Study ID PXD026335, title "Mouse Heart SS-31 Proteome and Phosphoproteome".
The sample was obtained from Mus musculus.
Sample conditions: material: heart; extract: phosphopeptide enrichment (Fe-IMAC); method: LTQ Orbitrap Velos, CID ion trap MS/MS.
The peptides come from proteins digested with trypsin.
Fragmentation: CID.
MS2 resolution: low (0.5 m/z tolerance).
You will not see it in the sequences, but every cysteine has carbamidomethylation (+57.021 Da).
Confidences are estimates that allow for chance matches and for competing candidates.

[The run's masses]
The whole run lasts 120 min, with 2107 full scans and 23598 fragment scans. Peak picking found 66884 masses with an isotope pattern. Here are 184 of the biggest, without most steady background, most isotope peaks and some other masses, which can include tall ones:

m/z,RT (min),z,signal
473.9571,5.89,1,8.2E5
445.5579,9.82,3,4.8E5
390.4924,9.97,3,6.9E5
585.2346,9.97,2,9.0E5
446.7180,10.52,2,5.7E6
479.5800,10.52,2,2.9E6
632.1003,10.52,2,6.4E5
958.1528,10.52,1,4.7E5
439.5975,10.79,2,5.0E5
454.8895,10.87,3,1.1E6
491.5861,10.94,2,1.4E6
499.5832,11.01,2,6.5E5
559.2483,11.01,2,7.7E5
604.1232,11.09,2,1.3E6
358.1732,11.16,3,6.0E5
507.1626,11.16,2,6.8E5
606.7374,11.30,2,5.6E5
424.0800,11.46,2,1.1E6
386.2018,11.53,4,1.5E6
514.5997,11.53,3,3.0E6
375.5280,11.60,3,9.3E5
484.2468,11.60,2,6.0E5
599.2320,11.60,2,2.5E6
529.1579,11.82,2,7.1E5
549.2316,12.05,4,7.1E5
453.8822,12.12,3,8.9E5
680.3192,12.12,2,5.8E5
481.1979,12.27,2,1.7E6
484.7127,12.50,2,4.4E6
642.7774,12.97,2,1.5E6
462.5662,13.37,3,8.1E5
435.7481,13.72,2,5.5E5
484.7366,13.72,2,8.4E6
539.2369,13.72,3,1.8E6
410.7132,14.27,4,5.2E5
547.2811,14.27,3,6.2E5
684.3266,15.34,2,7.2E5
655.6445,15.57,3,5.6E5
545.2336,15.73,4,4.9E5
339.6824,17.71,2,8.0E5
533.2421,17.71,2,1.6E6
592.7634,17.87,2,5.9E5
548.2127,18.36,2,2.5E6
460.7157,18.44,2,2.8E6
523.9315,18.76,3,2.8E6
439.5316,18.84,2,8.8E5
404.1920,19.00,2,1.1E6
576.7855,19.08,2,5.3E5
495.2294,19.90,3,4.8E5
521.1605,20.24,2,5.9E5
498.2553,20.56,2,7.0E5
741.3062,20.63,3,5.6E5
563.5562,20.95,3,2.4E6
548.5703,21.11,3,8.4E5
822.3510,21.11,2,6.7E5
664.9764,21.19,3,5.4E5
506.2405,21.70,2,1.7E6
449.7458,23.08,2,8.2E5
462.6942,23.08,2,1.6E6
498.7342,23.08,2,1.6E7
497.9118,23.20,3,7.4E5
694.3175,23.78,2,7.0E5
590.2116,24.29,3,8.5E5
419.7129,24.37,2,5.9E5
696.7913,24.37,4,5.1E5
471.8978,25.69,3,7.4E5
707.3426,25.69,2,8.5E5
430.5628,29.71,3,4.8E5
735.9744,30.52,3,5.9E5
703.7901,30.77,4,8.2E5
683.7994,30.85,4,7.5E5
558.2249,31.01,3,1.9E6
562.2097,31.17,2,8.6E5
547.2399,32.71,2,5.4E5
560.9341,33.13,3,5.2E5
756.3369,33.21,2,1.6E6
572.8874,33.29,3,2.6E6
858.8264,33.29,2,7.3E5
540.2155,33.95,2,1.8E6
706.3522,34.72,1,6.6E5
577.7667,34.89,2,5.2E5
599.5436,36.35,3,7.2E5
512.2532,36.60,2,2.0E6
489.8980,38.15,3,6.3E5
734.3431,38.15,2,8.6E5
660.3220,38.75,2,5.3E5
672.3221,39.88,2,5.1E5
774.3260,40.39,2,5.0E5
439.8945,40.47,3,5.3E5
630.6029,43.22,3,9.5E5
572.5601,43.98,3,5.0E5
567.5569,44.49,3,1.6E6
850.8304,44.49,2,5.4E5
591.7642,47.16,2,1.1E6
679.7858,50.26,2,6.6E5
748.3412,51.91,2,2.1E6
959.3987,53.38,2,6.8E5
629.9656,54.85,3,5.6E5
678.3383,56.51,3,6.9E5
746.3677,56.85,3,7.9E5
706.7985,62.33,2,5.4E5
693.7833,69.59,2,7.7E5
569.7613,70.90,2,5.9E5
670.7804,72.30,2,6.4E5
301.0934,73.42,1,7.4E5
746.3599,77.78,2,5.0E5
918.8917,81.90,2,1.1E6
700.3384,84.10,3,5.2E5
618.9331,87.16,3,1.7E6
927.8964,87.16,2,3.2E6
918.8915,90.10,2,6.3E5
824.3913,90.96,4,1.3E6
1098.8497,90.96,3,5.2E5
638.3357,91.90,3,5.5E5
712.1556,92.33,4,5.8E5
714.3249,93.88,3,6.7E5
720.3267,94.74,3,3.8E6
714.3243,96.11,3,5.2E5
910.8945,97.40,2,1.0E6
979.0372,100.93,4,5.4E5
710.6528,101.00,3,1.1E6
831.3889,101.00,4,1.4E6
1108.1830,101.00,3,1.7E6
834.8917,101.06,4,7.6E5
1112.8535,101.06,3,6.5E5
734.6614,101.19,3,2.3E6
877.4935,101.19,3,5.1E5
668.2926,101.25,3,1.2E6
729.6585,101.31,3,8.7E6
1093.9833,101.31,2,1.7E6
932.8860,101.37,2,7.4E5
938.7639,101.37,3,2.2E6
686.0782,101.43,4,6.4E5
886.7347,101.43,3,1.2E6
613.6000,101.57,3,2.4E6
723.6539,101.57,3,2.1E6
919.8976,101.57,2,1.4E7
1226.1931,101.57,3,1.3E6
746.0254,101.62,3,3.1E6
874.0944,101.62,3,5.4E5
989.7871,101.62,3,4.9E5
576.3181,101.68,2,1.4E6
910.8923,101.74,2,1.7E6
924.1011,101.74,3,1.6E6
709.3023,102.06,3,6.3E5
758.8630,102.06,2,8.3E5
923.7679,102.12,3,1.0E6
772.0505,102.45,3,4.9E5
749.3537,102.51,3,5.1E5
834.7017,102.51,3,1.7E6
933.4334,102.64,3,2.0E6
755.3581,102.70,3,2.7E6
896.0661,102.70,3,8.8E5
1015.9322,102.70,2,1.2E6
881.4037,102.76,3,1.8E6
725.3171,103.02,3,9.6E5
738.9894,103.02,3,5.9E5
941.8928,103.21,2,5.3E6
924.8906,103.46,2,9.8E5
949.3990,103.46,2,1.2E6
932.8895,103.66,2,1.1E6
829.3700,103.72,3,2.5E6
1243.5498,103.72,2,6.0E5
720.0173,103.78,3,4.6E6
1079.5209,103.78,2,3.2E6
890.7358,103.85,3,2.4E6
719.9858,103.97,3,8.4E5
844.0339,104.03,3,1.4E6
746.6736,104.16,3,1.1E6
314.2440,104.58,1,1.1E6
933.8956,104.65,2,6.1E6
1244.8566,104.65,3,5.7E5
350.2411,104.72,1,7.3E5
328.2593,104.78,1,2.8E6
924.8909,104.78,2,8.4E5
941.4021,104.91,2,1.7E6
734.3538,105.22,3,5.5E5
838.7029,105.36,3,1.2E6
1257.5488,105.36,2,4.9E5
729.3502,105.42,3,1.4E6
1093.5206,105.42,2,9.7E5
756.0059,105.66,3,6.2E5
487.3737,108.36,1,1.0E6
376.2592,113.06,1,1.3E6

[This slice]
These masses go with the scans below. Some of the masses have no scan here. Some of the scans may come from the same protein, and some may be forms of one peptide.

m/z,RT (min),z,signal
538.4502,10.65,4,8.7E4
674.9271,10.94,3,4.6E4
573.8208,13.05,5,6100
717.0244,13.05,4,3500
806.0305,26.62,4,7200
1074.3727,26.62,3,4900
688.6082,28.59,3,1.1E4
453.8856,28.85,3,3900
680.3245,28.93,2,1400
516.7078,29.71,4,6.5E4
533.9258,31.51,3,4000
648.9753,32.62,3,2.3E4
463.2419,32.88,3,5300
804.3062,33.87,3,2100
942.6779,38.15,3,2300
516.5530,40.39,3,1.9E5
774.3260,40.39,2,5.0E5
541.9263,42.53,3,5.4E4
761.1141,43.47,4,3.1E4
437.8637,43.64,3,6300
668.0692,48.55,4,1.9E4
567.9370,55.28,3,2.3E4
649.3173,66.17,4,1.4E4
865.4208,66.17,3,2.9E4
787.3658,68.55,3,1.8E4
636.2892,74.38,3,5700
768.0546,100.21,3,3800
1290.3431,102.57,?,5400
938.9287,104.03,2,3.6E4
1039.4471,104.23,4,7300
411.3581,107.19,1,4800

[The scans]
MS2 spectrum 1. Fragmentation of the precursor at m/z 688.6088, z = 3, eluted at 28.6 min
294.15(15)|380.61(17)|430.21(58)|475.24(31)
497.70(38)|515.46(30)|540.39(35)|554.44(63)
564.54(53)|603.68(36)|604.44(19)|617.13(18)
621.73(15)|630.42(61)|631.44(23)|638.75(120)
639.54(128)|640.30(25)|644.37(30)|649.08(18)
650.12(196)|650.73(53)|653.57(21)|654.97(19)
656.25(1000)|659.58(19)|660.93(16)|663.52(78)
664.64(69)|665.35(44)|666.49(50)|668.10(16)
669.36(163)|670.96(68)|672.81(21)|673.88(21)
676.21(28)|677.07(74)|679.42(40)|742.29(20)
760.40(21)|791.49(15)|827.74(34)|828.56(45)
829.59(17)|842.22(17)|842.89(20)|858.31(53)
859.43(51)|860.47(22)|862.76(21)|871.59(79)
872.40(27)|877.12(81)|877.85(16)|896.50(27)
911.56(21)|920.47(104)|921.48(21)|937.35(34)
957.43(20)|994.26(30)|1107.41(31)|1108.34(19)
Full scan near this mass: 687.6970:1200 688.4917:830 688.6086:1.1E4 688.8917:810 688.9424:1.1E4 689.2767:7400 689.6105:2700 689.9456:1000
Ions assigned: y3 475.24 | y6 858.31 | y9++ 564.54 | y15++ 920.47 | b8 937.35 | b9 994.26 | b9++ 497.70 | b10 1107.41 | b10++ 554.44 | y6-H3PO4 760.40 | y9-H3PO4++ 515.46 | y15-H3PO4++ 871.59 | b16-H3PO4++ 896.50 | b12-H2O++ or b12-NH3++ 638.75 | y14++ or b15++ 877.12 | prec-H3PO4+++ 656.25 | b10 iso1 1108.34
Candidate: SHSHEDEDGIVSS(ph)EYHR [50%]; SHSHEDEDGIVS(ph)SEYHR [50%]
The fragments leave the site open.
Protein: Histidine rich calcium binding protein (Hrc, G5E8J6)

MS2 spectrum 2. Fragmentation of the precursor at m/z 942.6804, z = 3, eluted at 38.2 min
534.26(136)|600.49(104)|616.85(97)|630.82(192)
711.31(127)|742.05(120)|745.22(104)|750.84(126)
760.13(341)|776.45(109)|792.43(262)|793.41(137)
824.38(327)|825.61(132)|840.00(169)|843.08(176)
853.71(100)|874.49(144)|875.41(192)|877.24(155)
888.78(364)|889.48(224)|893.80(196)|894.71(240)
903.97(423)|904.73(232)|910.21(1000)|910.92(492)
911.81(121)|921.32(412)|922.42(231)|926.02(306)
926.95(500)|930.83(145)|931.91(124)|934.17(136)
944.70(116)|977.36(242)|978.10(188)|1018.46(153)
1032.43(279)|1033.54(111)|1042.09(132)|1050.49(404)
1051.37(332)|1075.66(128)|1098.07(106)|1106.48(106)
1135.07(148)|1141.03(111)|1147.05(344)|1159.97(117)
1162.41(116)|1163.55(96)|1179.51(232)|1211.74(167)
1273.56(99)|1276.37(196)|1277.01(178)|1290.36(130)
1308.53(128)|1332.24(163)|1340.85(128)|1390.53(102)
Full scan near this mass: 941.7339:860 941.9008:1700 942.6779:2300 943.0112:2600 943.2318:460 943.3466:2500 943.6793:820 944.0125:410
Ions assigned: y4 534.26 | y6 792.43 | y7 921.32 | y8 1050.49 | y9 1179.51 | y10 1308.53 | b6 745.22 | b7 874.49 | b10++ 630.82 | b12++ 760.13 | b13++ 824.38 | b14++ 888.78 | b18++ 1147.05 | b19++ 1211.74 | b20++ 1276.37 | b21++ 1340.85 | y20-H3PO4++ 1273.56 | b18-H3PO4++ 1098.07 | y8-H2O or y16-H2O++ 1032.43 | prec-H3PO4+++ 910.21 | y6 iso1 793.41 | y7 iso1 922.42 | y8 iso1 1051.37
Candidate: (pyro)-QAHS(ph)EEEKEEEEEEEEEEEEEK [99%]
Protein: Histidine rich calcium binding protein (Hrc, G5E8J6)

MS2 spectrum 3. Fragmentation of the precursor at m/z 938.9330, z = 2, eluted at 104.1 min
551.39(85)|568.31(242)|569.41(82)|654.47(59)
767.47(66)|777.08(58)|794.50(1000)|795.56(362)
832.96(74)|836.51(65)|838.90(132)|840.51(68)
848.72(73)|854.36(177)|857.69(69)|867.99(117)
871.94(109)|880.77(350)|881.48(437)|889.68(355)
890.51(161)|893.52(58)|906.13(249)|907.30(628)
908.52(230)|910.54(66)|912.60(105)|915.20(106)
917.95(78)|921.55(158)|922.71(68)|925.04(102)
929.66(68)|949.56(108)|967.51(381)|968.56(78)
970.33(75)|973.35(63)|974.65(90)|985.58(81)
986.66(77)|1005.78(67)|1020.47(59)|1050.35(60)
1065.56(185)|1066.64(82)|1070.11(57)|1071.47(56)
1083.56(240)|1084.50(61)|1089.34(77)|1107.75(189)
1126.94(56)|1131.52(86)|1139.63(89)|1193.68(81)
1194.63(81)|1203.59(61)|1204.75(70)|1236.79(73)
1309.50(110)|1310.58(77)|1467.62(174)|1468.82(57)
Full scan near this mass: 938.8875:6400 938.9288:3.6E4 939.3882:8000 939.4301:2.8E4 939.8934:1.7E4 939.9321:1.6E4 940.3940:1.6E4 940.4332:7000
Ions assigned: y5 568.31 | y7 794.50 | y8 907.30 | y9 1020.47 | y10 1107.75 | y11 1236.79 | y14++ 838.90 | b8 970.33 | b9 1083.56 | b11 1309.50 | b9-H3PO4 985.58 | b9-H2O 1065.56 | prec-H3PO4++ 889.68 | y5 iso1 569.41 | y7 iso1 795.56 | b9-H2O iso1 1066.64 | b9 iso1 1084.50 | b11 iso1 1310.58
Candidate: LSSS(ph)WESLLPEPAHPF [60%]; LSS(ph)SWESLLPEPAHPF [30%]; LS(ph)SSWESLLPEPAHPF [10%]
The fragments leave the site open.
Protein: Spectrin beta chain, erythrocytic (Sptb, P15508)

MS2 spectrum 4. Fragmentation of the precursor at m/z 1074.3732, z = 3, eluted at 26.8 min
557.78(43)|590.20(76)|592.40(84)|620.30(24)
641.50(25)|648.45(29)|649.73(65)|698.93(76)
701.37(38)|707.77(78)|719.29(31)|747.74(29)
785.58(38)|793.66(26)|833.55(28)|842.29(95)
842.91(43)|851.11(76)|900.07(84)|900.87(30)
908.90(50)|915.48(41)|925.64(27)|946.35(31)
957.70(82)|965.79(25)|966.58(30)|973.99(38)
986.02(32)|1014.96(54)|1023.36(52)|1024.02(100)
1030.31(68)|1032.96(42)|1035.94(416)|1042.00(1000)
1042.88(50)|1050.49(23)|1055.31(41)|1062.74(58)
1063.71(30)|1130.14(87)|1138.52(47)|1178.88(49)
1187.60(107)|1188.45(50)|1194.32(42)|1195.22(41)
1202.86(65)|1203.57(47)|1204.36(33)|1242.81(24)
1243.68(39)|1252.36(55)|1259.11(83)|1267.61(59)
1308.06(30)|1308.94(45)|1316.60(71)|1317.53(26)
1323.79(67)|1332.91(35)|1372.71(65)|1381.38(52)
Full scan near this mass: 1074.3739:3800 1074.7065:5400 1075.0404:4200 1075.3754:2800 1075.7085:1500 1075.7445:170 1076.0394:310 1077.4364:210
Ions assigned: y5 648.45 | y14++ 842.29 | y15++ 900.07 | y16++ 957.70 | y17++ 1014.96 | y19++ 1130.14 | y20++ 1187.60 | y22++ 1316.60 | b5 590.20 | b6 719.29 | y10-H3PO4++ 592.40 | prec-H3PO4+++ 1042.00
Candidate: (pyro)-QGYEEEEDDDDDDGDDDS(ph)TEHVHQAHR [85%]; (pyro)-QGYEEEEDDDDDDGDDDST(ph)EHVHQAHR [15%]
The fragments leave the site open.
Protein: Histidine rich calcium binding protein (Hrc, G5E8J6)

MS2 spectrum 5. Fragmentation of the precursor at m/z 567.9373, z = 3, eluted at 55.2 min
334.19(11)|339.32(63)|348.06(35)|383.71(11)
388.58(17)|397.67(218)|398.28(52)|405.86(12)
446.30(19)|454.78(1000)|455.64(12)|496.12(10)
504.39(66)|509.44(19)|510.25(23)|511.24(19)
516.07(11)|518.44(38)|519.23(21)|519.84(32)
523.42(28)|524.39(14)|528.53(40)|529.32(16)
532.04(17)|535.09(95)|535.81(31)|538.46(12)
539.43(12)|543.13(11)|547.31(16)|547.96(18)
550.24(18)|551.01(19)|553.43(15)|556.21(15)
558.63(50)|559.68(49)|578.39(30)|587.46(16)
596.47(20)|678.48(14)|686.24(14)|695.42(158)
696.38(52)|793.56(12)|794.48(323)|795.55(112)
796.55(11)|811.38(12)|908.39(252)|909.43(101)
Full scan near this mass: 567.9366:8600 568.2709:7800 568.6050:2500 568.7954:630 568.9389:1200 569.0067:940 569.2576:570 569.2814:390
Ions assigned: y8 908.39 | y8++ 454.78 | y9++ 504.39 | b8 695.42 | b9 794.48 | b9++ 397.67 | b7-H2O 578.39 | b8-H2O++ 339.32 | b8 iso1 696.38 | b9 iso1 795.55 | y8 iso1 909.43
Candidate: HLGGSGSVVPGS(ph)PSLDR [70%]; HLGGSGSVVPGSPS(ph)LDR [20%]
The fragments leave the site open.
Protein: Tensin-1 (Tns1, E9Q0S6)

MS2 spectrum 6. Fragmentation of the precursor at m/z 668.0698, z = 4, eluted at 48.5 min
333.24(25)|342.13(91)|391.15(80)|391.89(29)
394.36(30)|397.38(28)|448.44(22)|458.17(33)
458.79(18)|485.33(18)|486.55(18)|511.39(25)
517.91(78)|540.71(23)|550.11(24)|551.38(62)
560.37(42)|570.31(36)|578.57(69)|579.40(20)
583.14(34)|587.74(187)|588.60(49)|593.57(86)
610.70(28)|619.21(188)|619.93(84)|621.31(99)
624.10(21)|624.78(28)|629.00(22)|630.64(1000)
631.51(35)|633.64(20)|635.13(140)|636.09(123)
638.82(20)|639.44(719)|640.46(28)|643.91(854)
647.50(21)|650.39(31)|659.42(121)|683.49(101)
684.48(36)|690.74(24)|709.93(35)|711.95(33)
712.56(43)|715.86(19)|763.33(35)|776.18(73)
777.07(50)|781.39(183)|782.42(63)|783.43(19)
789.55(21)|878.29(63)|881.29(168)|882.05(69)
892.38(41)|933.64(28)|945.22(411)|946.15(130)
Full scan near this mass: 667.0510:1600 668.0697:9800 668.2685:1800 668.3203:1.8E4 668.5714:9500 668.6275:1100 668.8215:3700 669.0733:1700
Ions assigned: y5 583.14 | y7 781.39 | b16++ 881.29 | b16+++ 587.74 | b17++ 945.22 | b17+++ 630.64 | y5-H3PO4 485.33 | y7-H3PO4 683.49 | y7-H2O 763.33 | y7-H3PO4++ 342.13 | prec-H3PO4++++ 643.91 | y7-H3PO4 iso1 684.48 | y7 iso1 782.42
Candidate: (pyro)-QGHREPVQGEIAHQPLQPTGPS(ph)SR [55%]; (pyro)-QGHREPVQGEIAHQPLQPTGPSS(ph)R [35%]; (pyro)-QGHREPVQGEIAHQPLQPT(ph)GPSSR [10%]
The fragments leave the site open.
Protein: Histidine rich calcium binding protein (Hrc, G5E8J6)

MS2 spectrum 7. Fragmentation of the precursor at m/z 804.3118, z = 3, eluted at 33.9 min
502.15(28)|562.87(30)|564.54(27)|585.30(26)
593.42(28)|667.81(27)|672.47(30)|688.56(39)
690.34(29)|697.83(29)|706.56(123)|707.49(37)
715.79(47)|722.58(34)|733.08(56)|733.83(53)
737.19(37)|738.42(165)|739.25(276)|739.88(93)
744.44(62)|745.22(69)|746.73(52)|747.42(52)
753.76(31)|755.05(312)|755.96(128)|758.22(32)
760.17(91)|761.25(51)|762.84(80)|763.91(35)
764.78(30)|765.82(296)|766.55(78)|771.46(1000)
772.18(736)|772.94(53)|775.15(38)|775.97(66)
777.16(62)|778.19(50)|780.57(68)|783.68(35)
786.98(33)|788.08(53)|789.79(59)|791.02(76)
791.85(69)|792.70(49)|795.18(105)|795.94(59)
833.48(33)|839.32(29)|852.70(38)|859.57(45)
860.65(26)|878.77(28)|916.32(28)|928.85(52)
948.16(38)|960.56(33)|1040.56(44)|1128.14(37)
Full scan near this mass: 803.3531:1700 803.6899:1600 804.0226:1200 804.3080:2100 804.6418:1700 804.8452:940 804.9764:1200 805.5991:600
Ions assigned: y6-H3PO4 760.17 | prec-H3PO4+++ 771.46 | y6-H3PO4 iso1 761.25
Candidate: (pyro)-QRSHS(ph)HEDEDGIVS(ph)SEYHR [20%]; (pyro)-QRS(ph)HSHEDEDGIVS(ph)SEYHR [15%]; (pyro)-QRSHS(ph)HEDEDGIVSS(ph)EYHR [15%]; (pyro)-QRS(ph)HSHEDEDGIVSS(ph)EYHR [10%]
The fragments leave the site open.
Protein: Histidine rich calcium binding protein (Hrc, G5E8J6), if the peptide is right

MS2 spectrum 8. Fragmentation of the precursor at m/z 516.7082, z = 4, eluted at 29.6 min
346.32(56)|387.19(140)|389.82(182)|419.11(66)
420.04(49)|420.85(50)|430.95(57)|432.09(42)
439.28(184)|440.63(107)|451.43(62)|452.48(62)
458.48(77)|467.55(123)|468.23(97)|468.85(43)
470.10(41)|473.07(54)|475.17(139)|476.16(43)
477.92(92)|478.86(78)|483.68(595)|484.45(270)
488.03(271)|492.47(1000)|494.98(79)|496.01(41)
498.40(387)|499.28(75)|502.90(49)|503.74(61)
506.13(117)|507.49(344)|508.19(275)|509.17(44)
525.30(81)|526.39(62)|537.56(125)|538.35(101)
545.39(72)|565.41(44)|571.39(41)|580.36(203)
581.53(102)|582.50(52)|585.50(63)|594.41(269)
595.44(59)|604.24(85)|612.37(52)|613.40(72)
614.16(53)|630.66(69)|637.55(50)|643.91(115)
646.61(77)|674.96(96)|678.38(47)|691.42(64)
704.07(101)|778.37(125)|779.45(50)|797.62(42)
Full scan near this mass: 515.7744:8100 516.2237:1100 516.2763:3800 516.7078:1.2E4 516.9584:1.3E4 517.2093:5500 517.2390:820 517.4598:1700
Ions assigned: y3 475.17 | y4 604.24 | y5 691.42 | y6 778.37 | y6++ 389.82 | y7++ 439.28 | y12++ 704.07 | b6++ 387.19 | b9++ 537.56 | b10++ 594.41 | b11++ 643.91 | b10-H3PO4++ 545.39 | prec-H3PO4++++ 492.47 | y3 iso1 476.16 | y6 iso1 779.45
Candidate: S(ph)HSHEDEDGIVSSEYHR [55%]; SHS(ph)HEDEDGIVSSEYHR [40%]
The fragments leave the site open.
Protein: Histidine rich calcium binding protein (Hrc, G5E8J6)

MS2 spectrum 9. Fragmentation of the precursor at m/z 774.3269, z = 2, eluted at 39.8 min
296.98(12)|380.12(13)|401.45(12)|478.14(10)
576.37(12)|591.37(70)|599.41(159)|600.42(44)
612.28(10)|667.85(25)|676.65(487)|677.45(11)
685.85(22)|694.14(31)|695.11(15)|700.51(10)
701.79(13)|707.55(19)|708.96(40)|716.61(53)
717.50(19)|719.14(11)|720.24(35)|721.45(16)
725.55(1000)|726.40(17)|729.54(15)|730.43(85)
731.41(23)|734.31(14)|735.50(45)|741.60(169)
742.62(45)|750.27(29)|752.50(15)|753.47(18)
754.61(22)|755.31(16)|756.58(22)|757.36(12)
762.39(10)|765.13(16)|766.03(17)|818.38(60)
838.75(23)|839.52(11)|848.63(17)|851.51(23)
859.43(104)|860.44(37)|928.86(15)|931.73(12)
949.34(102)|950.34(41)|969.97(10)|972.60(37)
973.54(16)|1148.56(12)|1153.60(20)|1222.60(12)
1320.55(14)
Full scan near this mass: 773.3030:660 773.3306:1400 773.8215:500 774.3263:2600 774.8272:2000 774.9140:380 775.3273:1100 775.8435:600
Ions assigned: y5 599.41 | y6 730.43 | y7 859.43 | y8 972.60 | b6 818.38 | b7 949.34 | y10-H3PO4 1222.60 | b5-H3PO4 591.37 | b6-H3PO4 720.24 | b7-H3PO4 851.51 | prec-H3PO4++ 725.55 | y5 iso1 600.42 | y6 iso1 731.41 | y7 iso1 860.44 | b7 iso1 950.34 | y8 iso1 973.54
Candidate: RAS(ph)T(ph)IEMPQQAR [99%]
Protein: Phospholamban (Pln, P61014)

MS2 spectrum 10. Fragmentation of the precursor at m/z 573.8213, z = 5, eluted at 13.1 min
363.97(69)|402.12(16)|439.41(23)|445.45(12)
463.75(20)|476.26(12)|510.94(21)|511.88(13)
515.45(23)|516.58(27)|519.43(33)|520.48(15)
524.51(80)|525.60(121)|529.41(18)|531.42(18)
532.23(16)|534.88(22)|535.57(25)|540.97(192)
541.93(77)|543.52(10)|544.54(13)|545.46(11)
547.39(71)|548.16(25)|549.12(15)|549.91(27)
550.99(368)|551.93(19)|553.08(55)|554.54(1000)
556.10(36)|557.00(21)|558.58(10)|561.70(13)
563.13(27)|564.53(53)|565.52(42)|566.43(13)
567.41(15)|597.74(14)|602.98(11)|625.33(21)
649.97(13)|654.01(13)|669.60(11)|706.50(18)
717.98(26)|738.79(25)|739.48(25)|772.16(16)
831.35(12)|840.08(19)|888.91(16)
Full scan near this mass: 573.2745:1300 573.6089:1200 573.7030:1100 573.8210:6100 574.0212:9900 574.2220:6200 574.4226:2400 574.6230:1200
Ions assigned: b12-H3PO4++ 717.98 | prec-H3PO4^5 554.54
Candidate: DHEHKDDEDDS(ph)EEDYHHVPSHGR [85%]
Protein: Histidine rich calcium binding protein (Hrc, G5E8J6)

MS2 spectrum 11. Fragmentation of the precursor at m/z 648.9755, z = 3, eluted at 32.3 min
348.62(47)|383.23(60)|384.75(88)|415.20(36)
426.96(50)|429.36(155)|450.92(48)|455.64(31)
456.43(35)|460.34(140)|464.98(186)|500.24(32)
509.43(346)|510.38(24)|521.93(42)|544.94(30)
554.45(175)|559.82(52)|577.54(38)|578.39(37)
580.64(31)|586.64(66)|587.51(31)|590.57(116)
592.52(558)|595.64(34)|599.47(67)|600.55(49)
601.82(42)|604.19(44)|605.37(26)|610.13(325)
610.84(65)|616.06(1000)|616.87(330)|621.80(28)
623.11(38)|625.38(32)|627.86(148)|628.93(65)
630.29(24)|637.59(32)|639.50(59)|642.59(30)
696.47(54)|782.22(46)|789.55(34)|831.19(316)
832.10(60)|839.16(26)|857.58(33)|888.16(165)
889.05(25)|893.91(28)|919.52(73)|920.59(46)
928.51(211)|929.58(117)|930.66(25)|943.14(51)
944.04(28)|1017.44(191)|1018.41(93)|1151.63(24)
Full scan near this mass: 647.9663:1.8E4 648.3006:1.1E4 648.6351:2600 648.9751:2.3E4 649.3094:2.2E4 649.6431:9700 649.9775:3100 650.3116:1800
Ions assigned: y5 599.47 | y6 696.47 | y9 1017.44 | y9++ 509.43 | y10++ 544.94 | b6 639.50 | b8 857.58 | b8++ 429.36 | b9 928.51 | b9++ 464.98 | y9-H3PO4 919.52 | y9-H3PO4++ 460.34 | b12-H3PO4 1151.63 | b7-H2O++ or b12-H3PO4+++ 384.75 | b9 iso1 929.58 | y9 iso1 1018.41
Candidate: RAVNPTM(ox)AAPGS(ph)PSLSHR [90%]
Protein: Tensin-1 (Tns1, E9Q0S6)

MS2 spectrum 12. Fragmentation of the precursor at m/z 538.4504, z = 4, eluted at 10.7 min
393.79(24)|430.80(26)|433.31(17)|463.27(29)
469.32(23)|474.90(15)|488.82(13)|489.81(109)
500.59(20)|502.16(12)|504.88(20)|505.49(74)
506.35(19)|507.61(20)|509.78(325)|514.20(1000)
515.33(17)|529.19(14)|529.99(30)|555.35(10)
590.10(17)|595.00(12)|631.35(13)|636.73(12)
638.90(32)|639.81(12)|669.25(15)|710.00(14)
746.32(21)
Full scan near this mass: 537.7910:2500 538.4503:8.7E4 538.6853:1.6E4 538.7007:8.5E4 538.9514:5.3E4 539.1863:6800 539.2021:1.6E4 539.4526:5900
Ions assigned: y10++ 638.90 | y11+++ 469.32 | b6 746.32 | prec-H3PO4++++ 514.20
Candidate: KEEDEDES(ph)DEDDHHVSR [70%]; KEEDEDESDEDDHHVS(ph)R [25%]
The fragments leave the site open.
Protein: Histidine rich calcium binding protein (Hrc, G5E8J6)

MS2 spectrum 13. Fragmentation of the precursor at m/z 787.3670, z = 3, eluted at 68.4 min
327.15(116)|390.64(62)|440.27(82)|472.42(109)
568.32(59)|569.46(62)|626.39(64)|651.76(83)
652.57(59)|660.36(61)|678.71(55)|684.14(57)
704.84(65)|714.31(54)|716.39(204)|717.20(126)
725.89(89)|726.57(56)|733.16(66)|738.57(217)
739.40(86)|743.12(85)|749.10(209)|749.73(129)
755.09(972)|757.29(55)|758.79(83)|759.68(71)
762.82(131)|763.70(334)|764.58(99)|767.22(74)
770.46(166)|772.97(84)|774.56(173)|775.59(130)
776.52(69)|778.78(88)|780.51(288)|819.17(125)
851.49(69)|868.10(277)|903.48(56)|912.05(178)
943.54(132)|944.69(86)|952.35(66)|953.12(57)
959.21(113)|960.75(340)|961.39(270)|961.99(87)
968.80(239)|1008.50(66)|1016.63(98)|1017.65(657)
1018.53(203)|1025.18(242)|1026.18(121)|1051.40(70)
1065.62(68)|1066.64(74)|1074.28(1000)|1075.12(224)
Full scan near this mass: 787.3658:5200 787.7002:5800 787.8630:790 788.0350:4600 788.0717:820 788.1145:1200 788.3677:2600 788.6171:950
Ions assigned: y5 568.32 | y7 780.51 | y8 943.54 | y8++ 472.42 | y15++ 868.10 | y16++ 960.75 | y17++ 1017.65 | y18++ 1074.28 | b3 327.15 | b4 440.27 | b5 626.39 | y12-H2O++ 704.84 | y15-H3PO4++ 819.17 | y16-H3PO4++ 912.05 | y17-H2O++ 1008.50 | y18-H3PO4++ 1025.18 | b12-H3PO4++ 660.36 | prec-H3PO4+++ 755.09 | y8 iso1 944.69
Candidate: NVIIWGNHS(ph)STQYPDVNHAK [40%]; NVIIWGNHSS(ph)TQYPDVNHAK [35%]; NVIIWGNHSST(ph)QYPDVNHAK [15%]
The fragments leave the site open.
Protein: Malate dehydrogenase, cytoplasmic (Mdh1, P14152)

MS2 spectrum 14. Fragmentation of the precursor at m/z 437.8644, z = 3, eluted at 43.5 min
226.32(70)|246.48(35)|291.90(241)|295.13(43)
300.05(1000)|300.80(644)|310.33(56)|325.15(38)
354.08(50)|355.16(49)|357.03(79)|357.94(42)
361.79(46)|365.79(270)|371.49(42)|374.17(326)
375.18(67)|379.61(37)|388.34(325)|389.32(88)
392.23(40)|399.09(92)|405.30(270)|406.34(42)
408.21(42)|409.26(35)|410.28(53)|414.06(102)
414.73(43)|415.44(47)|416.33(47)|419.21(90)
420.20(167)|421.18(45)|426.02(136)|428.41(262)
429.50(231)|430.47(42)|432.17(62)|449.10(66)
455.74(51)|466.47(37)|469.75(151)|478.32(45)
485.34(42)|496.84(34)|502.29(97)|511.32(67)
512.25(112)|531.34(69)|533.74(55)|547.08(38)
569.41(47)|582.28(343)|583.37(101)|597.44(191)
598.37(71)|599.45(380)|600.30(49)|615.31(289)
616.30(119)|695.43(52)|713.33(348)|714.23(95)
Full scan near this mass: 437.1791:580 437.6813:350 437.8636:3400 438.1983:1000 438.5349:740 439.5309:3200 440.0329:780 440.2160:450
Compared with scan 9, this peptide measures about 236.07 Da lighter. The peaks in common include scan 9's y5. Shifted by that mass: scan 9's b6 to 582.28 (b5 here), b7 to 713.33 (b6 here).
Ions assigned: y3 374.17 | y4 502.29 | y5 599.45 | y5++ 300.05 | y6++ 365.79 | b5 582.28 | b6 713.33 | b8++ 469.75 | b6-H3PO4 615.31 | b5++ or y5-NH3++ 291.90 | prec-H3PO4+++ 405.30 | y3 iso1 375.18 | b5 iso1 583.37 | y5 iso1 600.30 | b6-H3PO4 iso1 616.30 | b6 iso1 714.23
Candidate: AS(ph)TIEMPQQAR [65%]; AST(ph)IEMPQQAR [35%]
The fragments leave the site open.
Protein: Phospholamban (Pln, P61014)

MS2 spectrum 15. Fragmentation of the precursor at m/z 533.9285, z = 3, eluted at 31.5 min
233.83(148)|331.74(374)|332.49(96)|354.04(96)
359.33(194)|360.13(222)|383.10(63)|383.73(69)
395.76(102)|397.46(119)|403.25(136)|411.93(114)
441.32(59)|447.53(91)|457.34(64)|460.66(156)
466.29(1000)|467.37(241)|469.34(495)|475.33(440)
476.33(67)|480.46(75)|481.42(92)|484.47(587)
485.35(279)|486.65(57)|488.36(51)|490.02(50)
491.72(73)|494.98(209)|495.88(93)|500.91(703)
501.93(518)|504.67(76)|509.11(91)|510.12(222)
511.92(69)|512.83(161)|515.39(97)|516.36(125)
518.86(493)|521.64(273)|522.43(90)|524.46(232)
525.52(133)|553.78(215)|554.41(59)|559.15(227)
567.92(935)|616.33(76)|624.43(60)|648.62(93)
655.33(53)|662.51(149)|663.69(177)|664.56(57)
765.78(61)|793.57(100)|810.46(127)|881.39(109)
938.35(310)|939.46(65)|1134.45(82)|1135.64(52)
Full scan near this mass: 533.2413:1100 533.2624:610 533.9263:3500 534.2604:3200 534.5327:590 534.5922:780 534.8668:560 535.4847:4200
Ions assigned: y4 466.29 | y4++ 233.83 | y6 662.51 | y6++ 331.74 | y7++ 360.13 | y8++ 395.76 | b4 510.12 | b5 624.43 | b7 810.46 | b8 881.39 | b8++ 441.32 | b9 938.35 | b11 1134.45 | b11++ 567.92 | b10-H3PO4++ 469.34 | a3 383.10 | y9++ or b9-H2O++ 460.66 | prec-H3PO4+++ 500.91 | y4 iso1 467.37 | b9 iso1 939.46 | b11 iso1 1135.64
Candidate: RS(ph)SVNGEAGPVPPPR [55%]; RSS(ph)VNGEAGPVPPPR [45%]
The fragments leave the site open.
Protein: EH domain-binding protein 1-like protein 1 (Ehbp1l1, Q99MS7)

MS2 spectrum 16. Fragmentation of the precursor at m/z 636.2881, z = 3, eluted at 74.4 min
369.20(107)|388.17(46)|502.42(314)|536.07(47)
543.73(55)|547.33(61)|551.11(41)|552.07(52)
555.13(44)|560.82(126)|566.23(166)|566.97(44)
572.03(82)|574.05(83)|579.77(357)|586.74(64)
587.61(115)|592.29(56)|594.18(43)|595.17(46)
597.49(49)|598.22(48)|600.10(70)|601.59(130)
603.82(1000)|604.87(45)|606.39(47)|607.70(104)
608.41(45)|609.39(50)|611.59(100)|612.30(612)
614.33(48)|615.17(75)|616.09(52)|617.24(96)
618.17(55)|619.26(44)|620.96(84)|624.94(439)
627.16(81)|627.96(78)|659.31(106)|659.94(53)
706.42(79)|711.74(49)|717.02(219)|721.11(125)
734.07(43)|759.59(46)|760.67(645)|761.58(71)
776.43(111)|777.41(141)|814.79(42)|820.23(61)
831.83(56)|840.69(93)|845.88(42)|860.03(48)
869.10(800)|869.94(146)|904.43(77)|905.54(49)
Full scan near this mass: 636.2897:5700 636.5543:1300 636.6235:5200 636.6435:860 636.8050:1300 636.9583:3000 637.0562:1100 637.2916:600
Ions assigned: y3 369.20 | y6 706.42 | y7 777.41 | y9++ 502.42 | y11++ 659.31 | y12++ 717.02 | y13++ 760.67 | y14++ 840.69 | y14+++ 560.82 | y15++ 869.10 | y15+++ 579.77 | b4 388.17 | b7 776.43 | b8 904.43 | b11++ 601.59 | y6-H3PO4 608.41 | b12-H2O++ 620.96 | b14-H3PO4++ 721.11 | y10++ or b10++ 566.23 | prec-H3PO4+++ 603.82
Candidate: GLGCSDWKPEAGLS(ph)PPR [99%]
Protein: Transcription elongation factor A protein 3 (Tcea3, P23881)

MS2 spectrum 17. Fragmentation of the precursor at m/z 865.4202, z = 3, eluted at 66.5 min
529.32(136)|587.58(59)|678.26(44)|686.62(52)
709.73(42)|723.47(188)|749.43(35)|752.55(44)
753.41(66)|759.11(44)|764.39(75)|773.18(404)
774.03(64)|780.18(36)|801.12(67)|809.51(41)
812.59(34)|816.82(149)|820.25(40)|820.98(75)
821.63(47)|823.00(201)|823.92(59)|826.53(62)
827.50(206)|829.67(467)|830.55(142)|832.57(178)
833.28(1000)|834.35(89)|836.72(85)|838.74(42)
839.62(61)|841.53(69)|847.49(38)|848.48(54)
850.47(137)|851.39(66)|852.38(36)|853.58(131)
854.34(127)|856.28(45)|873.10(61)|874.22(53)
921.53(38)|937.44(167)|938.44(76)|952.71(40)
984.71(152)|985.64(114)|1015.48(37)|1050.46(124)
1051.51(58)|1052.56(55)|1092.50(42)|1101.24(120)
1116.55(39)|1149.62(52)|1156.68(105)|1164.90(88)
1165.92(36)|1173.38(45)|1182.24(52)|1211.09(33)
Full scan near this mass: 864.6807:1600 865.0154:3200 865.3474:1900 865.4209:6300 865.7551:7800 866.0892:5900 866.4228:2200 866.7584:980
Ions assigned: y5 529.32 | y7 753.41 | y8 850.47 | y9 937.44 | y10 1050.46 | y11 1149.62 | y16++ 836.72 | y22++ 1101.24 | y23++ 1164.90 | y24+++ 823.00 | b8 749.43 | b15++ 723.47 | b16++ 773.18 | b17++ 829.67 | b18++ 873.10 | b19++ 921.53 | b24++ 1182.24 | y8-H3PO4 752.55 | y16-H2O++ 827.50 | b21-H3PO4++ 984.71 | y8 iso1 851.39 | y9 iso1 938.44
Candidate: GAHQGNLASSLHSNAVISPGS(ph)PSLGR [95%]
Protein: Tensin-1 (Tns1, E9Q0S6)

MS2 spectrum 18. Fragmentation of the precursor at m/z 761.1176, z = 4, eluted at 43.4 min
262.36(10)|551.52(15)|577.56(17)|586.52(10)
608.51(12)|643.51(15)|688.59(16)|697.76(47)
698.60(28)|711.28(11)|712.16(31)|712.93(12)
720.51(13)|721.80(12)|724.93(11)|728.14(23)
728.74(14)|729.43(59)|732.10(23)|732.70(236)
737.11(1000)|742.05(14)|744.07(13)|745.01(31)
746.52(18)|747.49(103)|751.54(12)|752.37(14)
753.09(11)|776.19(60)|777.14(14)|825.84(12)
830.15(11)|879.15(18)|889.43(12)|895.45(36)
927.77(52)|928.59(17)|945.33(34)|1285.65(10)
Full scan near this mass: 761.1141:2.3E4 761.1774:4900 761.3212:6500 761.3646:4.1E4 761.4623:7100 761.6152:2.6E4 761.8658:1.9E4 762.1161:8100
Ions assigned: b13++ 712.16 | b14++ 776.19 | b17++ 945.33 | b25+++ 927.77 | prec-H3PO4++++ 737.11
Candidate: (pyro)-QGHREPVQGEIAHQPLQPTGPSS(ph)RESR [30%]; (pyro)-QGHREPVQGEIAHQPLQPTGPS(ph)SRESR [25%]; (pyro)-QGHREPVQGEIAHQPLQPTGPSSRES(ph)R [20%]; (pyro)-QGHREPVQGEIAHQPLQPT(ph)GPSSRESR [10%]
The fragments leave the site open.
Protein: Histidine rich calcium binding protein (Hrc, G5E8J6)

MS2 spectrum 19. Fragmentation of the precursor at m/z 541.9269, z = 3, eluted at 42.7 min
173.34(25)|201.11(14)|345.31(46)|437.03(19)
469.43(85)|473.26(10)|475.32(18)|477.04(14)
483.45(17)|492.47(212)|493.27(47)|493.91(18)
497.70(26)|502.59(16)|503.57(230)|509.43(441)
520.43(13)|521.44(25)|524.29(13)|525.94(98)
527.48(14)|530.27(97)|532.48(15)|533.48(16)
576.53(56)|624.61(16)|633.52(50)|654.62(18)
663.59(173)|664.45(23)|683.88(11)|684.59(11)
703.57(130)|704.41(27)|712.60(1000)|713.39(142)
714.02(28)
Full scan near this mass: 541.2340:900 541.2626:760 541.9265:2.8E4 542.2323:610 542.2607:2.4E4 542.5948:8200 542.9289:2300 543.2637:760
Ions assigned: y9++ 525.94 | y10++ 576.53 | y11++ 633.52 | y13++ 712.60 | y13-H3PO4++ 663.59 | y13-H2O++ 703.57 | prec-H3PO4+++ 509.43
Candidate: TVGTNTPPS(ph)PGFGRR [70%]; TVGTNT(ph)PPSPGFGRR [30%]
The fragments leave the site open.
Protein: Tensin-1 (Tns1, E9Q0S6)

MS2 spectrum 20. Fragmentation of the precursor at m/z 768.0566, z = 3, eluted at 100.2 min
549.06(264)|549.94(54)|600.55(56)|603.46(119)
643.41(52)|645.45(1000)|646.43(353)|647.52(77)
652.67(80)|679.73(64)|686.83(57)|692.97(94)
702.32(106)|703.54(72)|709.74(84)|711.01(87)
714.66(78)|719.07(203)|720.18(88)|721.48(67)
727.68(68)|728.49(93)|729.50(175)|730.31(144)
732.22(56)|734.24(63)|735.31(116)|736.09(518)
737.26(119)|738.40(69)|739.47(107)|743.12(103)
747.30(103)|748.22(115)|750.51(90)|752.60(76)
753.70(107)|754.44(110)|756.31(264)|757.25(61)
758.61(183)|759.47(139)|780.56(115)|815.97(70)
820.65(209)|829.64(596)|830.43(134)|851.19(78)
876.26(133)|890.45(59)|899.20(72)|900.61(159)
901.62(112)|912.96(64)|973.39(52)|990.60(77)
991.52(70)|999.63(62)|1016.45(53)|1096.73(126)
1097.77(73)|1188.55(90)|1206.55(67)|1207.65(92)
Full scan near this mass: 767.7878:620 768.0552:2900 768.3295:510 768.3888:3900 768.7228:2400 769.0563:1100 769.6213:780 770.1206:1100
Ions assigned: y5 645.45 | y6 758.61 | y8 900.61 | y9 999.63 | y10 1096.73 | y10++ 549.06 | y20+++ 739.47 | b11 1206.55 | b7-NH3 721.48 | b12-H3PO4++ 603.46 | b12-H2O++ 643.41 | b13-H2O++ 692.97 | b14-H2O++ 728.49 | b16-H3PO4++ 780.56 | b16-H2O++ 820.65 | y7 or b16++ 829.64 | y5 iso1 646.43 | y8 iso1 901.62 | y10 iso1 1097.77
Candidate: SKPSPQLS(ph)AETPVAALPEFPR [40%]; SKPS(ph)PQLSAETPVAALPEFPR [30%]; SKPSPQLSAET(ph)PVAALPEFPR [10%]; S(ph)KPSPQLSAETPVAALPEFPR [5%]
The fragments leave the site open.
Protein: Tensin-1 (Tns1, E9Q0S6)

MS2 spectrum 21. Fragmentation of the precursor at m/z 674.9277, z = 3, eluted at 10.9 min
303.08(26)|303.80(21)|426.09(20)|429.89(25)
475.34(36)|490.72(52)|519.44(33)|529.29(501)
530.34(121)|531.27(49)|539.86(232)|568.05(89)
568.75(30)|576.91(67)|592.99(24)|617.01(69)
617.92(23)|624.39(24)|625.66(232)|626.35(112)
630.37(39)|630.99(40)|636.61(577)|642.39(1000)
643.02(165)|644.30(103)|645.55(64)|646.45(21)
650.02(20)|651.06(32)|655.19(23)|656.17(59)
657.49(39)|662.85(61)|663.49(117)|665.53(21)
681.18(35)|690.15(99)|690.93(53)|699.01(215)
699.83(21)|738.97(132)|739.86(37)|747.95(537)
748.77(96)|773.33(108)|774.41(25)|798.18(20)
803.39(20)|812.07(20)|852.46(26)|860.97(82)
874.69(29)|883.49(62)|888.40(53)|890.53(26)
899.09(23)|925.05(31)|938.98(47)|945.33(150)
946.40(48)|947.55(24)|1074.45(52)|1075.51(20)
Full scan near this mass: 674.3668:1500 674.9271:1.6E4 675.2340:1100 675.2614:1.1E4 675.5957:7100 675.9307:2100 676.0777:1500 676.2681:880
Ions assigned: y2 303.08 | y4 529.29 | y5 644.30 | y6 773.33 | y7 888.40 | y8 945.33 | y9 1074.45 | y15++ 883.49 | b8++ 475.34 | b9++ 539.86 | b10++ 568.05 | b11++ 625.66 | b12++ 690.15 | b13++ 747.95 | b15++ 860.97 | b16++ 925.05 | y16-H3PO4++ 899.09 | b8-H3PO4++ 426.09 | b9-H3PO4++ 490.72 | b10-H3PO4++ 519.44 | b11-H3PO4++ 576.91 | b13-H3PO4++ 699.01 | b13-H2O++ 738.97 | b15-H3PO4++ 812.07 | prec-H3PO4+++ 642.39 | y4 iso1 530.34 | y6 iso1 774.41 | y8 iso1 946.40 | y9 iso1 1075.51
Candidate: KEGDHS(ph)SQEGDEDPEQR [60%]; KEGDHSS(ph)QEGDEDPEQR [35%]
The fragments leave the site open.
Protein: Histidine rich calcium binding protein (Hrc, G5E8J6)

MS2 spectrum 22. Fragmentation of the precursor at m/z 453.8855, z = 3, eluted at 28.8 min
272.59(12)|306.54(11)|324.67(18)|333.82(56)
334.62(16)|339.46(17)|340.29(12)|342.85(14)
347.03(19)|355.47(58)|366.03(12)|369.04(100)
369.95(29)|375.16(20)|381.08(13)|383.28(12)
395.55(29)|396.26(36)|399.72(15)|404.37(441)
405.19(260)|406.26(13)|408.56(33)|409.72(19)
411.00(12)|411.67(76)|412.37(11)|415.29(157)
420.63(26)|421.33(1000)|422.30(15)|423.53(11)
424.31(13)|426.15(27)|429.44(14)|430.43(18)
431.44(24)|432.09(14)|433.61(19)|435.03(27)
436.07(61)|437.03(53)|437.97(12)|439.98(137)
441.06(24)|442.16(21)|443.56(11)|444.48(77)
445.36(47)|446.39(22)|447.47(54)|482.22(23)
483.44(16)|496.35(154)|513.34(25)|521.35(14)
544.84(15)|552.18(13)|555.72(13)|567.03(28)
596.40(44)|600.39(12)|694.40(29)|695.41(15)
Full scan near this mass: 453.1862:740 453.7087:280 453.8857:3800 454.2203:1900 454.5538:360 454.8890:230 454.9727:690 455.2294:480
Ions assigned: y3 369.04 | y4 439.98 | b9++ 496.35 | y7-H3PO4++ 375.16 | y7-H2O++ 415.29 | b8-H3PO4++ 411.67 | prec-H3PO4+++ 421.33 | y3 iso1 369.95 | y4 iso1 441.06
Candidate: ARLGDT(ph)PEAPPR [99%]
Protein: EH domain-binding protein 1-like protein 1 (Ehbp1l1, Q99MS7)

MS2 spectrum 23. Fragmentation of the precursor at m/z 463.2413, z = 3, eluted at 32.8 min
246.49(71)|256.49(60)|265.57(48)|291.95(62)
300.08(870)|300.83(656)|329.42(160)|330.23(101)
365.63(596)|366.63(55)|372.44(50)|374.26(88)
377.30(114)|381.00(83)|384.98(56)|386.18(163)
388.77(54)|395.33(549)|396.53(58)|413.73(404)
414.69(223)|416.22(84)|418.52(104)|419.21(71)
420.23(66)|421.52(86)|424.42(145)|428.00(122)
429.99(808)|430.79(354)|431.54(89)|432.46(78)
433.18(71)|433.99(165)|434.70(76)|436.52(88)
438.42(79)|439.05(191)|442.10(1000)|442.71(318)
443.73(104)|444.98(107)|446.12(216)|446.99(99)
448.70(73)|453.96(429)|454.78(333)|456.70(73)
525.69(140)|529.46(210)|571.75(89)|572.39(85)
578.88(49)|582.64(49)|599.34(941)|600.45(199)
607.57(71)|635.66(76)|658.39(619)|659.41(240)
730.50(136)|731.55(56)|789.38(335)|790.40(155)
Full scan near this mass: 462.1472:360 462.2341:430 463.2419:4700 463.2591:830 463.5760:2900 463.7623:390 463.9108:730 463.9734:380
Against scan 9, the neutral mass is about 159.94 Da lighter. The peaks in common include that scan's y5 and y6. Moved by the same mass: that scan's b6 to 658.39, b7 to 789.38.
Ions assigned: y3 374.26 | y5 599.34 | y6 730.50 | y6++ 365.63 | y7++ 429.99 | b4 416.22 | b5 529.46 | b6 658.39 | b7 789.38 | b7++ 395.33 | b10++ or y10-H2O++ 571.75 | y5 iso1 600.45 | b6 iso1 659.41 | y6 iso1 731.55 | b7 iso1 790.40
Candidate: RASTIEMPQQAR [99%]
Protein: Phospholamban (Pln, P61014)

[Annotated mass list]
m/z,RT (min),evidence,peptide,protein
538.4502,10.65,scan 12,KEEDEDES(ph)DEDDHHVSR (site uncertain),Hrc
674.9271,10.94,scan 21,KEGDHS(ph)SQEGDEDPEQR (site uncertain),Hrc
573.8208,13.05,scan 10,DHEHKDDEDDS(ph)EEDYHHVPSHGR,Hrc
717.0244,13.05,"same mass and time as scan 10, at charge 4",DHEHKDDEDDS(ph)EEDYHHVPSHGR,Hrc
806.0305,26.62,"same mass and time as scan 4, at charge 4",(pyro)-QGYEEEEDDDDDDGDDDS(ph)TEHVHQAHR (site uncertain),Hrc
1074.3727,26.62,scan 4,(pyro)-QGYEEEEDDDDDDGDDDS(ph)TEHVHQAHR (site uncertain),Hrc
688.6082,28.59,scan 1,SHSHEDEDGIVSS(ph)EYHR (site uncertain),Hrc
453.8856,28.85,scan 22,ARLGDT(ph)PEAPPR,Ehbp1l1
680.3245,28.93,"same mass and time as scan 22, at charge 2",ARLGDT(ph)PEAPPR,Ehbp1l1
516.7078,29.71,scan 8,S(ph)HSHEDEDGIVSSEYHR (site uncertain),Hrc
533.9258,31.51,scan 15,RS(ph)SVNGEAGPVPPPR (site uncertain),Ehbp1l1
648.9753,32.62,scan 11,RAVNPTM(ox)AAPGS(ph)PSLSHR,Tns1
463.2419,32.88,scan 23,RASTIEMPQQAR,Pln
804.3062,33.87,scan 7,(pyro)-QRSHS(ph)HEDEDGIVS(ph)SEYHR (only a guess),"Hrc, if the peptide is right"
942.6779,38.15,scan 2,(pyro)-QAHS(ph)EEEKEEEEEEEEEEEEEK,Hrc
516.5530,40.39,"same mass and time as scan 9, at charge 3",RAS(ph)T(ph)IEMPQQAR,Pln
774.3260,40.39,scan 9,RAS(ph)T(ph)IEMPQQAR,Pln
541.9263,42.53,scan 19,TVGTNTPPS(ph)PGFGRR (site uncertain),Tns1
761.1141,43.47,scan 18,(pyro)-QGHREPVQGEIAHQPLQPTGPSS(ph)RESR (site uncertain),Hrc
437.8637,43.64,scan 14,AS(ph)TIEMPQQAR (site uncertain),Pln
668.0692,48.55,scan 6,(pyro)-QGHREPVQGEIAHQPLQPTGPS(ph)SR (site uncertain),Hrc
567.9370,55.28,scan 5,HLGGSGSVVPGS(ph)PSLDR (site uncertain),Tns1
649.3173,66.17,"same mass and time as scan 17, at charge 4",GAHQGNLASSLHSNAVISPGS(ph)PSLGR,Tns1
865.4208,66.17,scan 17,GAHQGNLASSLHSNAVISPGS(ph)PSLGR,Tns1
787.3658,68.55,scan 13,NVIIWGNHS(ph)STQYPDVNHAK (site uncertain),Mdh1
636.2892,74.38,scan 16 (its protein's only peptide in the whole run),GLGCSDWKPEAGLS(ph)PPR,Tcea3 (rests on one peptide)
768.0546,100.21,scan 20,SKPSPQLS(ph)AETPVAALPEFPR (site uncertain),Tns1
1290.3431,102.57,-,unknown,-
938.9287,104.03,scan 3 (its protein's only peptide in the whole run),LSSS(ph)WESLLPEPAHPF (site uncertain),Sptb (rests on one peptide)
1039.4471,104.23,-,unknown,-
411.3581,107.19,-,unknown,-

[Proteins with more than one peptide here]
- Scans 1, 2, 4, 6, 8, 10, 12, 18 and 21: 8 peptides of Histidine rich calcium binding protein (Hrc, G5E8J6). These scans cover residues 139-155, 317-333, 337-363, 366-388 and 495-560 of its 738 residues. Scan 7 may belong here too.
- Scans 5, 11, 17, 19 and 20: 5 peptides of Tensin-1 (Tns1, E9Q0S6). These scans cover residues 844-864, 1338-1369 and 1431-1473 of its 1888 residues.
- Scans 9, 14 and 23: 2 peptides of Phospholamban (Pln, P61014). These scans cover residues 14-25 of its 52 residues.
- Scans 15 and 22: 2 peptides of EH domain-binding protein 1-like protein 1 (Ehbp1l1, Q99MS7). These scans cover residues 443-454 and 1442-1456 of its 1716 residues.